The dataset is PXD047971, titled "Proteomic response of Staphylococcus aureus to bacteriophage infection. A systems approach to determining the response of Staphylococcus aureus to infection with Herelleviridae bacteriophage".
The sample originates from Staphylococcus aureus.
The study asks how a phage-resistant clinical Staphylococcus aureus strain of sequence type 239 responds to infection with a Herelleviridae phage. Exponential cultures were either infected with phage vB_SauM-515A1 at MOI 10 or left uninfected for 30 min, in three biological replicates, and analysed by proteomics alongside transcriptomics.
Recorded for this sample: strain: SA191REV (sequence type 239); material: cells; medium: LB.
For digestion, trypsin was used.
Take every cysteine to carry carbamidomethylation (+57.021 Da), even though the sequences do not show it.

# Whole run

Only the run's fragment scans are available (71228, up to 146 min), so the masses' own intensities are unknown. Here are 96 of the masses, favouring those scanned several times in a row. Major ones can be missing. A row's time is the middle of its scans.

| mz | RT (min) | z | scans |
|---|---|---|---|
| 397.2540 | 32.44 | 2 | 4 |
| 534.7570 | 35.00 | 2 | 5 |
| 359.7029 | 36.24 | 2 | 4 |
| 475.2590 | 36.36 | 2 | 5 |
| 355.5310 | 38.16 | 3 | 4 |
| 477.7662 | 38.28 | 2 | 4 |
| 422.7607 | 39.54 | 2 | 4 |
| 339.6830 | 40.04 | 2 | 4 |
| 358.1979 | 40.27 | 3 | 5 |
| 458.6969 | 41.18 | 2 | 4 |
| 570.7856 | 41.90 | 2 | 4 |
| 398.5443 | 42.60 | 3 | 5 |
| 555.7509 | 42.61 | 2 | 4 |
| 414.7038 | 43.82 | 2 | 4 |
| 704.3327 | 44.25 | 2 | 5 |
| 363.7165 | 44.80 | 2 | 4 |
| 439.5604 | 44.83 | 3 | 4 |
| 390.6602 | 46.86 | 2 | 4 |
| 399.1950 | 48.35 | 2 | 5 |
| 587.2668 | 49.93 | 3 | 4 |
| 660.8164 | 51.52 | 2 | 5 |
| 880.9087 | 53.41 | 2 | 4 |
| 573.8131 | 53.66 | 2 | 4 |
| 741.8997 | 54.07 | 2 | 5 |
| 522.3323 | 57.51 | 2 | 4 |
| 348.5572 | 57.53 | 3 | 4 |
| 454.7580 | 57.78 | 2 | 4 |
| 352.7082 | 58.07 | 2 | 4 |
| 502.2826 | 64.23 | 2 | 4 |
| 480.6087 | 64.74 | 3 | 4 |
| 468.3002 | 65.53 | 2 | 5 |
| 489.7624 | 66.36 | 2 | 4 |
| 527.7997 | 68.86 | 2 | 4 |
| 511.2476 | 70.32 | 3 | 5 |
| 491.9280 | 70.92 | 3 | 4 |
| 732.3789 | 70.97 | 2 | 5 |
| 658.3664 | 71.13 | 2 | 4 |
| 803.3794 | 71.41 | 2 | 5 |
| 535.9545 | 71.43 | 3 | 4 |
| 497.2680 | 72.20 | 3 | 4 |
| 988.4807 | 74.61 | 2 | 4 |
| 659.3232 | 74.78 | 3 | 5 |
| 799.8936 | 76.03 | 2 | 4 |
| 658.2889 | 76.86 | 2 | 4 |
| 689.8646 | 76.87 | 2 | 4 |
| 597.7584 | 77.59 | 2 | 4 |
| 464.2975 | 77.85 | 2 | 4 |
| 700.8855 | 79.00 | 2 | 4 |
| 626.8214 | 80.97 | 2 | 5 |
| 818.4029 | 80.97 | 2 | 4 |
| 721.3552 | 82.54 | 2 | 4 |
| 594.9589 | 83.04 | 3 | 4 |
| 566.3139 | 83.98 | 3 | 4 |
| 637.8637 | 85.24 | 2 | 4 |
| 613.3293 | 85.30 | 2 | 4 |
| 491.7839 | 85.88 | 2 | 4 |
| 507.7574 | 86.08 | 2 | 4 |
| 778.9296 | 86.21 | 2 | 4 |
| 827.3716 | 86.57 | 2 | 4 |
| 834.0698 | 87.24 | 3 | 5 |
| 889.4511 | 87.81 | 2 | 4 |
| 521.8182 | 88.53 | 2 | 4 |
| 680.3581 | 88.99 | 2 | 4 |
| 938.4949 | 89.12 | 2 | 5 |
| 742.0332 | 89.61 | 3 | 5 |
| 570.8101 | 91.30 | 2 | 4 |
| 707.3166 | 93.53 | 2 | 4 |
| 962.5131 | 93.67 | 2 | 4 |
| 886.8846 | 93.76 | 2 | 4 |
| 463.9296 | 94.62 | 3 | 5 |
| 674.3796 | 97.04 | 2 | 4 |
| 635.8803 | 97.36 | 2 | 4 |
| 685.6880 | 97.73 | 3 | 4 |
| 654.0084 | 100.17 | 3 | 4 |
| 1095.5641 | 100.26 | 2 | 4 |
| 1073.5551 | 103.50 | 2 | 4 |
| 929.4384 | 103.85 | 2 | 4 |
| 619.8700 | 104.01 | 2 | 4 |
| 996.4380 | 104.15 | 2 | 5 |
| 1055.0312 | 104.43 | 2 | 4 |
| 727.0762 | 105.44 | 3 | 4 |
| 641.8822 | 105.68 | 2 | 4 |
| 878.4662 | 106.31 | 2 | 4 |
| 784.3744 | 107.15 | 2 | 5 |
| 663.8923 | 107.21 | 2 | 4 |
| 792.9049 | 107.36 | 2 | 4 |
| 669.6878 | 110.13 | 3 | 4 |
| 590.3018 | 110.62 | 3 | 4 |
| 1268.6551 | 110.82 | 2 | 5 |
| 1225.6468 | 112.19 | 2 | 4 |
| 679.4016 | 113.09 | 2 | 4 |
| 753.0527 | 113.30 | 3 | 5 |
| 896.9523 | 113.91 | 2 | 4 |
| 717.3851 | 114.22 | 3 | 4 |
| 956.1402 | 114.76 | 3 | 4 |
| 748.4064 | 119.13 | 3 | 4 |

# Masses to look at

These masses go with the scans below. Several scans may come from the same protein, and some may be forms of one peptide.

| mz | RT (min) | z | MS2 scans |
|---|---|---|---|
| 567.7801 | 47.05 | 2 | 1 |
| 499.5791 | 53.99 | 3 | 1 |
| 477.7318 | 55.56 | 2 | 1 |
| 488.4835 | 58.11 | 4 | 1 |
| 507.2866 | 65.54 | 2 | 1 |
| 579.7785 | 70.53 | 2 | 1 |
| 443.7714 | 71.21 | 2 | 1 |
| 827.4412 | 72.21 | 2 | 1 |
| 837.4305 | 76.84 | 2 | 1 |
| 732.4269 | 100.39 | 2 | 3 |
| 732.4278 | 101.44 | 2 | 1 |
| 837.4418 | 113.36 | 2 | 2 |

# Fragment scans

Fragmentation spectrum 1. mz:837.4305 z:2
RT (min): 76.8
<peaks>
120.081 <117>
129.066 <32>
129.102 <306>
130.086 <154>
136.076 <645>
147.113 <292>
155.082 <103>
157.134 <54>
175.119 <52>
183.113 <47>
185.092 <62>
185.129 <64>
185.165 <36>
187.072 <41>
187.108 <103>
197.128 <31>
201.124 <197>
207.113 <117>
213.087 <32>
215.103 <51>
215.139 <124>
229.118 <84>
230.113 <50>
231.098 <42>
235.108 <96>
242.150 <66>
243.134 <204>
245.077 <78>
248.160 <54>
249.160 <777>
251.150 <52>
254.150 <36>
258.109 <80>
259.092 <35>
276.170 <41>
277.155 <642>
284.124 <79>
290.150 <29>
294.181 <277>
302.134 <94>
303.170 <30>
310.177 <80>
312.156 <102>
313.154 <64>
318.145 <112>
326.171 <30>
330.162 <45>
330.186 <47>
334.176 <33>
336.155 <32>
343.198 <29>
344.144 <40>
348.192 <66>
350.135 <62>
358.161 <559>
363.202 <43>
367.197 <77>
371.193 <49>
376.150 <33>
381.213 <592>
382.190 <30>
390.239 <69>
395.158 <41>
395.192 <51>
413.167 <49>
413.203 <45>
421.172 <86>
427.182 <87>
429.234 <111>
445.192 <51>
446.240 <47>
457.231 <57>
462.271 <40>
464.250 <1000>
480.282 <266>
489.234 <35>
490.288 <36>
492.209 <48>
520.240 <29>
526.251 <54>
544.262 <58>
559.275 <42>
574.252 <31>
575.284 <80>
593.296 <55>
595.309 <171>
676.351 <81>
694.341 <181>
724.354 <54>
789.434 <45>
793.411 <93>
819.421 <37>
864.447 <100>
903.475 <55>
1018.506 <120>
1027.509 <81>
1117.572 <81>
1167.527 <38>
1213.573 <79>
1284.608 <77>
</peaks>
Proposed sequence: LYIAGEYAVTEPGYK (confidence 90%)
Source protein: phosphomevalonate kinase (D7S40_09670, A0A641A5L5)
Peak identities: y1 147.113; y2 310.177; y3 367.197; y4 464.250; y5 593.296; y6 694.341; y7 793.411; y8 864.447; y9 1027.509; y11 1213.573; y12 1284.608; b2 277.155; b3 390.239; y1-H2O 129.102; y1-NH3 130.086; y4-H2O 446.240; y5-H2O 575.284; a2 249.160; internal IAG 242.150; internal AGE 258.109; internal EPG 284.124; internal PGY 318.145; internal YAV 334.176; internal YIA 348.192; internal GEY 350.135; internal IAGE 371.193; internal AGEY 421.172; imm. Y 136.076

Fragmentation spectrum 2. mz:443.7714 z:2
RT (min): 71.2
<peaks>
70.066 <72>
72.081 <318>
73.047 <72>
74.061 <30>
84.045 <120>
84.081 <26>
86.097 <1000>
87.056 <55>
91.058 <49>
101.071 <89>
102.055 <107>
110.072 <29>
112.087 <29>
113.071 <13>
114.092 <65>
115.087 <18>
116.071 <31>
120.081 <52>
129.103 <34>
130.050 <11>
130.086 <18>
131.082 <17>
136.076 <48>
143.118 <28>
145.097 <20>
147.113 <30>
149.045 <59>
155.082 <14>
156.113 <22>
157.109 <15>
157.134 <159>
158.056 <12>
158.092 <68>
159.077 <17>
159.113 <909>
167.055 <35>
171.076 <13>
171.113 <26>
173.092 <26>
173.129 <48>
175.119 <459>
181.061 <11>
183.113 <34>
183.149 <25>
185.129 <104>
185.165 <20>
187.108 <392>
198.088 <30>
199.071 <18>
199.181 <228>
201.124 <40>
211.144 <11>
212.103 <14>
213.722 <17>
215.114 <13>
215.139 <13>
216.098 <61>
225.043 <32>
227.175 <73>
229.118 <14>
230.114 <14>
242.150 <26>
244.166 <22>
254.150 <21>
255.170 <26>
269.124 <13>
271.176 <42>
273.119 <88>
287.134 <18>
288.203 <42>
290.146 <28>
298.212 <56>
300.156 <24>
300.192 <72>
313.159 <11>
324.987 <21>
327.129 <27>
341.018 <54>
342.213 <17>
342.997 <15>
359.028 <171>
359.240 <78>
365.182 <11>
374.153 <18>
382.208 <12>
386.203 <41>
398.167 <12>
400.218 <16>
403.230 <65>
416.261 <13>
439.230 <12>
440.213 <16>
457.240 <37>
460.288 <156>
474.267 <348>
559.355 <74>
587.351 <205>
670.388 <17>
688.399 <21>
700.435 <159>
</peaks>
Proposed sequence: SVLIALDR (confidence 99%)
Source protein: phosphomevalonate kinase (D7S40_09670, A0A641A5L5)
Peak identities: y1 175.119; y2 290.146; y3 403.230; y4 474.267; y5 587.351; y6 700.435; b2 187.108; b3 300.192; y1-H2O 157.109; y1-NH3 158.092; y2-NH3 273.119; y3-NH3 386.203; y4-NH3 457.240; a2 159.113; internal LI-CO 199.181; internal LD-CO 201.124; internal LI 227.175; internal LD 229.118; internal LIA 298.212; internal ALD 300.156; imm. V 72.081; imm. L/I 86.097; imm. R-NH3 112.087
Further peaks fit a co-eluting peptide: ALQSAGLEVTAIR, charge 3, m/z 443.59; its peaks: b2 185.129; y2 288.203; y3 359.240; b4 400.218; y4 460.288; y5 559.355; y6 688.399

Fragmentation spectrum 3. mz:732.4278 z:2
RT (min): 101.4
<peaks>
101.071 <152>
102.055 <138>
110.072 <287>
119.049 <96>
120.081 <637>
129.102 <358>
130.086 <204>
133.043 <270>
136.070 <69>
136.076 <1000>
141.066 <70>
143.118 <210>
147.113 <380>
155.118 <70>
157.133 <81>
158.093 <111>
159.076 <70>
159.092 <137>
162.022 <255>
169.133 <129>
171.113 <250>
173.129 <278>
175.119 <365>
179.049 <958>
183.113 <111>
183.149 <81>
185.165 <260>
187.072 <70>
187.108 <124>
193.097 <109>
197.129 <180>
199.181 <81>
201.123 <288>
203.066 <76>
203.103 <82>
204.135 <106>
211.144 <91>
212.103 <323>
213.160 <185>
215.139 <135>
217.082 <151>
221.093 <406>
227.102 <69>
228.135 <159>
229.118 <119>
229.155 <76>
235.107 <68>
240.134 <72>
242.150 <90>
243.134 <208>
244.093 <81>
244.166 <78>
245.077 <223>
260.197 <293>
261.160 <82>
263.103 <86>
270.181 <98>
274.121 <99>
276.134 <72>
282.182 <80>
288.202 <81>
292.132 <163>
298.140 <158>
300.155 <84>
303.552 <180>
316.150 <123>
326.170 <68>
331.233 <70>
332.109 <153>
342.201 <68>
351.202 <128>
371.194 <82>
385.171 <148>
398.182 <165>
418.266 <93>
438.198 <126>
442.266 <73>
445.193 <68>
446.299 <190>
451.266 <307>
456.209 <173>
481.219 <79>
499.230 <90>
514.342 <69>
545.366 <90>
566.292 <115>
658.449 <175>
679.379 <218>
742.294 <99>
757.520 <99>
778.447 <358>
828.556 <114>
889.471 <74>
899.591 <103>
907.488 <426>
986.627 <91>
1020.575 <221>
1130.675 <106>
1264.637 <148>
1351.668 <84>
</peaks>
Proposed sequence: YGLGSSAAVLVSVIK (confidence 99%)
Source protein: phosphomevalonate kinase (D7S40_09670, A0A641A5L5)
Peak identities: y1 147.113; y2 260.197; y4 446.299; y5 545.366; y6 658.449; y7 757.520; y8 828.556; y9 899.591; y10 986.627; y12 1130.675; b2 221.093; y1-H2O 129.102; y1-NH3 130.086; a2 193.097; imm. Y 136.076
Further peaks fit a co-eluting peptide: LSDELEVLDYIR, charge 2, m/z 732.88; its peaks: y1 175.119; b2 201.123; y2 288.202; b3 316.150; b4 445.193; y3 451.266; y4 566.292; y5 679.379; y6 778.447; y7 907.488; y8 1020.575; y10 1264.637; y11 1351.668

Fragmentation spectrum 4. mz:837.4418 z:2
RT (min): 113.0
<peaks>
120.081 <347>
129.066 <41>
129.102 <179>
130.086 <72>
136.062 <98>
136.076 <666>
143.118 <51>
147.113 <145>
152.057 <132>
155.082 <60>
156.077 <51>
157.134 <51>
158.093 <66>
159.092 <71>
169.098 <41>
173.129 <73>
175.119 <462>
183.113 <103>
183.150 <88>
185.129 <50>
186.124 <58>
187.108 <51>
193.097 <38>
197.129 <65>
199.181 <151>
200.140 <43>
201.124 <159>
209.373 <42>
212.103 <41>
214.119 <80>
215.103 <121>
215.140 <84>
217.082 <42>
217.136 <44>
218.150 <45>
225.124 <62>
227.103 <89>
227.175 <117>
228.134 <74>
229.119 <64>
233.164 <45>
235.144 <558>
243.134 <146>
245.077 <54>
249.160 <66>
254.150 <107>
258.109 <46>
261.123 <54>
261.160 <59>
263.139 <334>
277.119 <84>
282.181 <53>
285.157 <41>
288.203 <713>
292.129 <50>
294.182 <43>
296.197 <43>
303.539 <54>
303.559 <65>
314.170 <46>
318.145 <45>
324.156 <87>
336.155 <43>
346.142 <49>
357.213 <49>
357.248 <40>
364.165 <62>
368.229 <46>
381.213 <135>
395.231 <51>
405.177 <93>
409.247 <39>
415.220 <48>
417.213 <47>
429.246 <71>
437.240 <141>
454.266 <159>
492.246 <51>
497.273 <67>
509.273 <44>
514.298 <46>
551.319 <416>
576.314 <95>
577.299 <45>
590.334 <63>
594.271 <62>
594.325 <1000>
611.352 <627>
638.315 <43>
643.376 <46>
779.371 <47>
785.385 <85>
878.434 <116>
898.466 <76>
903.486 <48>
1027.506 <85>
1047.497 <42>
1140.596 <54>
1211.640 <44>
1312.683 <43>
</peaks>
Proposed sequence: YVVTAIEIFEQYAK (confidence 99%)
Source protein: phosphomevalonate kinase (D7S40_09670, A0A641A5L5)
Peak identities: y1 147.113; y2 218.150; y3 381.213; y4 509.273; y5 638.315; y6 785.385; y7 898.466; y8 1027.506; y9 1140.596; y10 1211.640; y11 1312.683; b2 263.139; y1-H2O 129.102; y1-NH3 130.086; y2-H2O 200.140; y2-NH3 201.124; y4-NH3 492.246; a2 235.144; internal AIE 314.170; internal FEQ 405.177; internal TAIE 415.220; imm. F 120.081; imm. Y 136.076

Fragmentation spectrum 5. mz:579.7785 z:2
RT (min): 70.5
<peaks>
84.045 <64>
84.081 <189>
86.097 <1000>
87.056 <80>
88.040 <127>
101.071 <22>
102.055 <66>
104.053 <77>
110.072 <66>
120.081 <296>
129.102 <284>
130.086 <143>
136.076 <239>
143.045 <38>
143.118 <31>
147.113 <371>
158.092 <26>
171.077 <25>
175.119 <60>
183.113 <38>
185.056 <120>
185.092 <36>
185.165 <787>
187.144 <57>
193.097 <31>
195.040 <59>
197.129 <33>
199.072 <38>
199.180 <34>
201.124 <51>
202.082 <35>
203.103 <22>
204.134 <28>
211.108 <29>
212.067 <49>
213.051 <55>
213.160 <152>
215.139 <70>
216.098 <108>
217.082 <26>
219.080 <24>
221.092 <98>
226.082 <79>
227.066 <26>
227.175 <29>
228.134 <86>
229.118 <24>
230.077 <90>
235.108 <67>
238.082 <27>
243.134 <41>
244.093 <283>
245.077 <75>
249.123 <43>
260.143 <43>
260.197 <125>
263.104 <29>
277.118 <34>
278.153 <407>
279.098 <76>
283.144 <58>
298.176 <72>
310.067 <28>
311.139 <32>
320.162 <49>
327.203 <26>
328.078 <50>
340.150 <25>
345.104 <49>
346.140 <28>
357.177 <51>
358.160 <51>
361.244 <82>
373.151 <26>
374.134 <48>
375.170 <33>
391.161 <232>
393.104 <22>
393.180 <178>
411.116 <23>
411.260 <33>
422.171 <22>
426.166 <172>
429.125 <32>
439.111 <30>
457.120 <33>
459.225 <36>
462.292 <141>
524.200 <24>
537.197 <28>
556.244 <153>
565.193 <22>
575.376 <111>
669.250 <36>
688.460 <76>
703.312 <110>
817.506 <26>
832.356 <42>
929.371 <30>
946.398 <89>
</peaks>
Proposed sequence: VLNEFYDMK (confidence 99%)
Source protein: phosphomevalonate kinase (D7S40_09670, A0A641A5L5)
Peak identities: y1 147.113; y2 278.153; y3 393.180; y4 556.244; y5 703.312; y6 832.356; y7 946.398; b2 213.160; b3 327.203; y1-H2O 129.102; y1-NH3 130.086; y2-H2O 260.143; y3-H2O 375.170; y7-NH3 929.371; a2 185.165; internal NE-CO 216.098; internal NE-H2O 226.082; internal LN 228.134; internal NE 244.093; internal EF-CO 249.123; internal EF 277.118; internal YD 279.098; internal FY-CO 283.144; internal FY 311.139; internal LNE 357.177; internal NEF-H2O 373.151; internal NEF 391.161; internal FYD 426.166; imm. E-H2O 84.045; imm. K-NH3 84.081; imm. L/I 86.097; imm. N 87.056; imm. D 88.040; imm. E 102.055; imm. M 104.053; imm. F 120.081; imm. Y 136.076

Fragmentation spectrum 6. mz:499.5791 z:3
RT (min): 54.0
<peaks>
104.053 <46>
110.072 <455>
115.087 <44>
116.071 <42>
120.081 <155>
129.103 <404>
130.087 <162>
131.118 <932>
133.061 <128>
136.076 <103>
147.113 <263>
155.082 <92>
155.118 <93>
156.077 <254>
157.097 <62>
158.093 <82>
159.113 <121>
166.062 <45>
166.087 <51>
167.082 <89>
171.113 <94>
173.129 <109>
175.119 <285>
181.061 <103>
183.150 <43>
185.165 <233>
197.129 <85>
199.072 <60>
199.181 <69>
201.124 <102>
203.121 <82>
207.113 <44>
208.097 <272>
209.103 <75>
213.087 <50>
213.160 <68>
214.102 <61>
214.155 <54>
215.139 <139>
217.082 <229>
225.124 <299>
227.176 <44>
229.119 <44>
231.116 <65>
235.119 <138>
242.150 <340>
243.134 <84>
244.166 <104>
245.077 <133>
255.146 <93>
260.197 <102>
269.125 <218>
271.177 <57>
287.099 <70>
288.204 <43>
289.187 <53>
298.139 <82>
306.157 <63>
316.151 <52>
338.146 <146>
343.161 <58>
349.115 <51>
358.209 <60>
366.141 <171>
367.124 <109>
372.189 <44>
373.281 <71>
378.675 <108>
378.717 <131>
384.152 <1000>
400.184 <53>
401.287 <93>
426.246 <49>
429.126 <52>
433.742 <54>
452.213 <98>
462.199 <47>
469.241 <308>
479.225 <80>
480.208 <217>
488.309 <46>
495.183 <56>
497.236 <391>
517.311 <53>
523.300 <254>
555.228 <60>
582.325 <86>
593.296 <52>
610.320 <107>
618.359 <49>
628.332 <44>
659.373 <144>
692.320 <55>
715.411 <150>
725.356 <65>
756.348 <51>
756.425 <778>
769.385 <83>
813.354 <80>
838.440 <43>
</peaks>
Proposed sequence: DEDSIVISDPHAAK (confidence 90%)
Source protein: phosphomevalonate kinase (D7S40_09670, A0A641A5L5)
Peak identities: y1 147.113; y3 289.187; y4 426.246; y5 523.300; y7 725.356; y8 838.440; b2 245.077; y1-H2O 129.103; y1-NH3 130.087; y2-NH3 201.124; y3-H2O 271.177; b4-H2O 429.126; a2 217.082; imm. H 110.072

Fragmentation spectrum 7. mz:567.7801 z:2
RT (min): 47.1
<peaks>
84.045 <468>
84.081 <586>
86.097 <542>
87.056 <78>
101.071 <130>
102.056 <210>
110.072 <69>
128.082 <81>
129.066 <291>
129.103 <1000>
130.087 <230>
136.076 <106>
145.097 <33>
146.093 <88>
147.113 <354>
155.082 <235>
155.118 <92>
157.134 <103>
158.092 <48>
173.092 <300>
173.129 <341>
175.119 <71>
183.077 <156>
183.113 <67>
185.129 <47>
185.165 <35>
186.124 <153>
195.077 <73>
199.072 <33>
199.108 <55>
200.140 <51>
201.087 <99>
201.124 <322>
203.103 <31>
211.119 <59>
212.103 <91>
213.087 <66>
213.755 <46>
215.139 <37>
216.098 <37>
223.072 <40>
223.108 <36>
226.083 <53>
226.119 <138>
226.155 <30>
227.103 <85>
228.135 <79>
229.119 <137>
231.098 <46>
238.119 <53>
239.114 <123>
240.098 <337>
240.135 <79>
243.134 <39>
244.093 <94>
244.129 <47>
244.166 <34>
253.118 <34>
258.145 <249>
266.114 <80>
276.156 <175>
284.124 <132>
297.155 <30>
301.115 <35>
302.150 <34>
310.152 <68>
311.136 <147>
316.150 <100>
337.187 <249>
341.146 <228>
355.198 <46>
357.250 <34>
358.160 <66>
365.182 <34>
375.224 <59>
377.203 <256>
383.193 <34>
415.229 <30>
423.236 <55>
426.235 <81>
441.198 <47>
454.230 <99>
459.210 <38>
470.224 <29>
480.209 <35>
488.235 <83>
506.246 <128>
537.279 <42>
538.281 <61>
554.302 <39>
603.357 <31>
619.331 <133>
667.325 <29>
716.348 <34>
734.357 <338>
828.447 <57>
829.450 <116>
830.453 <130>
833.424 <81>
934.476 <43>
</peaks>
Proposed sequence: EATVDIETEK (confidence 99%)
Source protein: phosphomevalonate kinase (D7S40_09670, A0A641A5L5)
Peak identities: y1 147.113; y2 276.156; y3 377.203; y4 506.246; y5 619.331; y6 734.357; y7 833.424; y8 934.476; b2 201.087; y1-H2O 129.103; y1-NH3 130.087; y2-H2O 258.145; y4-H2O 488.235; y6-H2O 716.348; b2-H2O 183.077; b3-H2O 284.124; b4-H2O 383.193; a1 102.056; a2 173.092; internal TVD 316.150; internal DIE 358.160; internal DIET 459.210; imm. E-H2O 84.045; imm. K-NH3 84.081; imm. L/I 86.097

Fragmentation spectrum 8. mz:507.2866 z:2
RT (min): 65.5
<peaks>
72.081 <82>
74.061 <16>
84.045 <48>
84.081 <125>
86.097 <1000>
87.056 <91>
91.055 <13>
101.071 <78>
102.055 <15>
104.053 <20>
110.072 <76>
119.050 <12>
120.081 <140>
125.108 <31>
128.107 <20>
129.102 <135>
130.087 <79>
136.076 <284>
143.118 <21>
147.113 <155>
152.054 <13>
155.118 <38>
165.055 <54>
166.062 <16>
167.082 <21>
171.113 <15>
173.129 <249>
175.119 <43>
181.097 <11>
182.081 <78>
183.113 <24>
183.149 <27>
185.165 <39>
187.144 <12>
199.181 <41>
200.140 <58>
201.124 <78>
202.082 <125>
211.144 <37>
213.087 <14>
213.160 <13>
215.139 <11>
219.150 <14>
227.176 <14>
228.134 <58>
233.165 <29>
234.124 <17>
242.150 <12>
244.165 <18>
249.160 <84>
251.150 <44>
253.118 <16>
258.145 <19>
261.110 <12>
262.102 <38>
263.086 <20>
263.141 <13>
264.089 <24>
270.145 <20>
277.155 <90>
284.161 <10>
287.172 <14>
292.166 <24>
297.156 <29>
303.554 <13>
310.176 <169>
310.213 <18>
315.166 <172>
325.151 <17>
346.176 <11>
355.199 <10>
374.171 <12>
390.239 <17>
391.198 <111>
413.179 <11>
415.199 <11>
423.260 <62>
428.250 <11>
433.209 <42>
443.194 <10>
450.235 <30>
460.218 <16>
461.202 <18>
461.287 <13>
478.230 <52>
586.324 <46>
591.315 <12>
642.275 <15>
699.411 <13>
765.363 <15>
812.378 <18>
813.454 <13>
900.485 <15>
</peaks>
Proposed sequence: LSNLYIYK (confidence 99%)
Source protein: phosphomevalonate kinase (D7S40_09670, A0A641A5L5)
Peak identities: y1 147.113; y2 310.176; y3 423.260; y4 586.324; y5 699.411; y6 813.454; y7 900.485; b2 201.124; b3 315.166; b4 428.250; b5 591.315; y1-H2O 129.102; y1-NH3 130.087; y2-H2O 292.166; b2-H2O 183.113; b3-H2O 297.156; a2 173.129; a3 287.172; internal NL-CO 200.140; internal SN 202.082; internal NL 228.134; internal LY-CO 249.160; internal LY 277.155; internal LYI 390.239; internal NLY 391.198; internal SNLY 478.230; imm. K-NH3 84.081; imm. L/I 86.097; imm. N 87.056; imm. Y 136.076

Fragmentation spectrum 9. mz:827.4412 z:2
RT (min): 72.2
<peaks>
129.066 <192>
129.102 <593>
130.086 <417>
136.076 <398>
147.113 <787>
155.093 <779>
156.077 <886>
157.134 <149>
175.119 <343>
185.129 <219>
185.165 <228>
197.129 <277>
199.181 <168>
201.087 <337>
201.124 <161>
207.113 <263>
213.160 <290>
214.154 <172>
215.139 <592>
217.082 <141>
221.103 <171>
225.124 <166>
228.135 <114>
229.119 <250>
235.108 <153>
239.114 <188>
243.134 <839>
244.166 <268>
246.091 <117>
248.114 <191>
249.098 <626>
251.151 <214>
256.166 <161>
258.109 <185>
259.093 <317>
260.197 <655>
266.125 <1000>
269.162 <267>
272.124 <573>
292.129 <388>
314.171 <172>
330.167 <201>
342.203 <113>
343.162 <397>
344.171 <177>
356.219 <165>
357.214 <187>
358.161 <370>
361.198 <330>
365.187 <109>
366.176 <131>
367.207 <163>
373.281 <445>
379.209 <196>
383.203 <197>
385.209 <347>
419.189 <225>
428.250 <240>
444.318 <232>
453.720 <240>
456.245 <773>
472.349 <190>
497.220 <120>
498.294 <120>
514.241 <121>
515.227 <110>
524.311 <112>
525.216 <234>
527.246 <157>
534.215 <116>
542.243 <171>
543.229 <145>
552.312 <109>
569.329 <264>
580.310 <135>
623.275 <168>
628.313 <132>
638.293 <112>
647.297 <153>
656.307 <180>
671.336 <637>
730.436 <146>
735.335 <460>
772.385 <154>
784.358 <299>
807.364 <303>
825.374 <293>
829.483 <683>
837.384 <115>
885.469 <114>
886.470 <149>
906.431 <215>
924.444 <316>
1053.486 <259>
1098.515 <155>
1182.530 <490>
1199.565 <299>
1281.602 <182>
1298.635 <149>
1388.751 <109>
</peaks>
Proposed sequence: HQIEDTTVEEVLIK (confidence 99%)
Source protein: phosphomevalonate kinase (D7S40_09670, A0A641A5L5)
Peak identities: y1 147.113; y2 260.197; y3 373.281; y4 472.349; y6 730.436; y12 1388.751; b2 266.125; b3 379.209; b5 623.275; b7 825.374; b8 924.444; b9 1053.486; b9^2 527.246; b10 1182.530; b11 1281.602; y1-H2O 129.102; y1-NH3 130.086; b2-H2O 248.114; b2-NH3 249.098; b3-H2O 361.198; b7-H2O 807.364; b8-H2O 906.431; b8-H2O^2 453.720; internal TVE 330.167; internal EVL 342.203; internal IED 358.161
Further peaks fit a co-eluting peptide: ELIVTNSIHLDEDR, charge 2, m/z 827.42; its peaks: y1 175.119; b2 243.134; b3 356.219; y3 419.189; y4 534.215; y5 647.297; y6 784.358; y9 1098.515; y10 1199.565; y11 1298.635

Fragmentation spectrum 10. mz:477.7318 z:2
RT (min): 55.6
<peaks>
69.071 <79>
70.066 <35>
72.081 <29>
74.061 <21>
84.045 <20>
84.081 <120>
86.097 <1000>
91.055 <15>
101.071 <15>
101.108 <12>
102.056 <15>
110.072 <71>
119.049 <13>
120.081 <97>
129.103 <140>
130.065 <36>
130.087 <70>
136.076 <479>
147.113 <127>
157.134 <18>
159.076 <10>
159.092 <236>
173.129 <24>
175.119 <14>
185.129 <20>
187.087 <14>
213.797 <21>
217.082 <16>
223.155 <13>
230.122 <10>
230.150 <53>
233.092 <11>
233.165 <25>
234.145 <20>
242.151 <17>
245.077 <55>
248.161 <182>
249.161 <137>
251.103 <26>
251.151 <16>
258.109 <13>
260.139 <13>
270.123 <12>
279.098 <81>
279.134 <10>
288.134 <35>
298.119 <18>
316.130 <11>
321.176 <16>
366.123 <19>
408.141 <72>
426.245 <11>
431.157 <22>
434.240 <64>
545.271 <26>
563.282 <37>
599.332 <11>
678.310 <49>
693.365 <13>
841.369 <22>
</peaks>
Proposed sequence: IYDEWTK (confidence 99%)
Source protein: phosphomevalonate kinase (D7S40_09670, A0A641A5L5)
Peak identities: y1 147.113; y2 248.161; y3 434.240; y4 563.282; y5 678.310; y6 841.369; y1-H2O 129.103; y1-NH3 130.087; y2-H2O 230.150; y4-H2O 545.271; a2 249.161; internal DE-CO 217.082; internal DE 245.077; internal YD-CO 251.103; internal WT-CO 260.139; internal WT-H2O 270.123; internal YD 279.098; internal WT 288.134; internal EW-H2O 298.119; internal EW 316.130; internal YDE 408.141; internal DEW 431.157; imm. T 74.061; imm. E-H2O 84.045; imm. K-NH3 84.081; imm. L/I 86.097; imm. K 101.108; imm. E 102.056; imm. Y 136.076; imm. W 159.092

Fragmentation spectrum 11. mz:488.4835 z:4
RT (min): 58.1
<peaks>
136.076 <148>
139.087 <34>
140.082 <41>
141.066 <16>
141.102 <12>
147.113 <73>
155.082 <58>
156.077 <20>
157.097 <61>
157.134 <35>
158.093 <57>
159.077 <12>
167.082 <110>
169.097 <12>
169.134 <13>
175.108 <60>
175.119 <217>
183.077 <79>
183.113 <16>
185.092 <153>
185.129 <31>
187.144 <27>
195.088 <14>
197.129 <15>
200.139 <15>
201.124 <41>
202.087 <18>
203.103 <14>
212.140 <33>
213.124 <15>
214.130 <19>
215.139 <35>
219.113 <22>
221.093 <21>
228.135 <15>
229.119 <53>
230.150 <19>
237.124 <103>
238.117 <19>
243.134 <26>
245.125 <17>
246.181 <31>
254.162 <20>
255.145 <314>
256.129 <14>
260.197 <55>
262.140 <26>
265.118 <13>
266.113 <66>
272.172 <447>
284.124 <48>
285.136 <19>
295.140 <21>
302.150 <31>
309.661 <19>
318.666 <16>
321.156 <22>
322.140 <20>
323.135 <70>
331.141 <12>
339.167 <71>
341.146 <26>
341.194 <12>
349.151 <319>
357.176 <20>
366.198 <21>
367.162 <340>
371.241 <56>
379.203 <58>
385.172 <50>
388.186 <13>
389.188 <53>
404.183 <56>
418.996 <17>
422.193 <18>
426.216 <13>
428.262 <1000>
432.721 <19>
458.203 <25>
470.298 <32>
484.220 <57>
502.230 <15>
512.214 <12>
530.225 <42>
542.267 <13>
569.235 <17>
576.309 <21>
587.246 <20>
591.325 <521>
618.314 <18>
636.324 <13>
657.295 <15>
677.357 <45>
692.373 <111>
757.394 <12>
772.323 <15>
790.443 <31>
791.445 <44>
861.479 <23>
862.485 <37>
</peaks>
Proposed sequence: HFHLTIDSNLDDSNGHK with an M+1 precursor (confidence 90%)
Source protein: phosphomevalonate kinase (D7S40_09670, A0A641A5L5)
Peak identities: y1 147.113; y3 341.194; y5 542.267; y6 657.295; y7 772.323; b2 285.136; b3 422.193; b5 636.324; b5^2 318.666; b7^2 432.721; b3-H2O 404.183; b5-H2O 618.314; b5-H2O^2 309.661

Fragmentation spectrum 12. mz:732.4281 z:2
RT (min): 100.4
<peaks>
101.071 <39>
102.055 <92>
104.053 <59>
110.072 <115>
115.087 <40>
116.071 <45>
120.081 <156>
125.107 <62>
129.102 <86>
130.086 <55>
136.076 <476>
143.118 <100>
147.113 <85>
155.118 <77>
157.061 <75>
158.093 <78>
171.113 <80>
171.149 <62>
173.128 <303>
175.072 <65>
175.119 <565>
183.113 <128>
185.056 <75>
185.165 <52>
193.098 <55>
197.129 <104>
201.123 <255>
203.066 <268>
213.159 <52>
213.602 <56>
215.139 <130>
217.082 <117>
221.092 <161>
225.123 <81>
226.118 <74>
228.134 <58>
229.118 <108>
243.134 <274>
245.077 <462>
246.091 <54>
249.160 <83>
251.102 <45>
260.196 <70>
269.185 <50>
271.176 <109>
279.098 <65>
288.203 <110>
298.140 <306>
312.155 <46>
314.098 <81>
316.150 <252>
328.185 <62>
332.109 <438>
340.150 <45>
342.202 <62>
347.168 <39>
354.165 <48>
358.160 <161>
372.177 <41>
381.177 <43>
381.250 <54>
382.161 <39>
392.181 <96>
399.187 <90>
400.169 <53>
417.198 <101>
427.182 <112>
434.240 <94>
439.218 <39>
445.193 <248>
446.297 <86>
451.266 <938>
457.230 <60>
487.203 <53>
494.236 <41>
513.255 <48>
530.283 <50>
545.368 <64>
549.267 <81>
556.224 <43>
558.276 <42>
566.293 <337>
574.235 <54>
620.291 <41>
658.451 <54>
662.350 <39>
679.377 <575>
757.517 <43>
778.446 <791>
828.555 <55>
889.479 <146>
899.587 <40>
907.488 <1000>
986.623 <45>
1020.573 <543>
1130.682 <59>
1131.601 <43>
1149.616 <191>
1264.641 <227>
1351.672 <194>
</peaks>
The same precursor as scan 3. The peaks in common include that scan's y4, y5, y6, y7, y8, y9, y10 and y12.
Proposed sequence: YGLGSSAAVLVSVIK (confidence 90%)
Source protein: phosphomevalonate kinase (D7S40_09670, A0A641A5L5)
Peak identities: y1 147.113; y2 260.196; y4 446.297; y5 545.368; y6 658.451; y7 757.517; y8 828.555; y9 899.587; y10 986.623; y12 1130.682; b2 221.092; y1-H2O 129.102; y1-NH3 130.086; a2 193.098; imm. Y 136.076
Further peaks fit a co-eluting peptide: LSDELEVLDYIR, charge 2, m/z 732.88; its peaks: y1 175.119; b2 201.123; y2 288.203; b3 316.150; b4 445.193; y3 451.266; b5 558.276; y4 566.293; y5 679.377; y6 778.446; y7 907.488; y8 1020.573; y9 1149.616; y10 1264.641; y11 1351.672

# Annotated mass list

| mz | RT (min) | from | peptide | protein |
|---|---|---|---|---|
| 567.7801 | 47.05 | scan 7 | EATVDIETEK | phosphomevalonate kinase (A0A641A5L5) |
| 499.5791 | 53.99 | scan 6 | DEDSIVISDPHAAK | phosphomevalonate kinase (A0A641A5L5) |
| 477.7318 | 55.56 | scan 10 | IYDEWTK | phosphomevalonate kinase (A0A641A5L5) |
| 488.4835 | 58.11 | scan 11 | HFHLTIDSNLDDSNGHK with an M+1 precursor | phosphomevalonate kinase (A0A641A5L5) |
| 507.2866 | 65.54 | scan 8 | LSNLYIYK | phosphomevalonate kinase (A0A641A5L5) |
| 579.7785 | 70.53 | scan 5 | VLNEFYDMK | phosphomevalonate kinase (A0A641A5L5) |
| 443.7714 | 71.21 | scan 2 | SVLIALDR | phosphomevalonate kinase (A0A641A5L5) |
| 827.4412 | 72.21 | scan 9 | HQIEDTTVEEVLIK | phosphomevalonate kinase (A0A641A5L5) |
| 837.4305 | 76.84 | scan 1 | LYIAGEYAVTEPGYK | phosphomevalonate kinase (A0A641A5L5) |
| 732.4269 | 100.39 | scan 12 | YGLGSSAAVLVSVIK | phosphomevalonate kinase (A0A641A5L5) |
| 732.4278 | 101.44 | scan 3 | YGLGSSAAVLVSVIK | phosphomevalonate kinase (A0A641A5L5) |
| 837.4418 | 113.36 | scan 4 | YVVTAIEIFEQYAK | phosphomevalonate kinase (A0A641A5L5) |

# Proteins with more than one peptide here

- Scans 1, 2, 3, 4, 5, 6, 7, 8, 9, 10, 11 and 12: 11 peptides of phosphomevalonate kinase (D7S40_09670, A0A641A5L5). These scans cover residues 10-32, 63-76, 80-93, 101-149, 188-201, 290-299 and 338-344 of its 358 residues.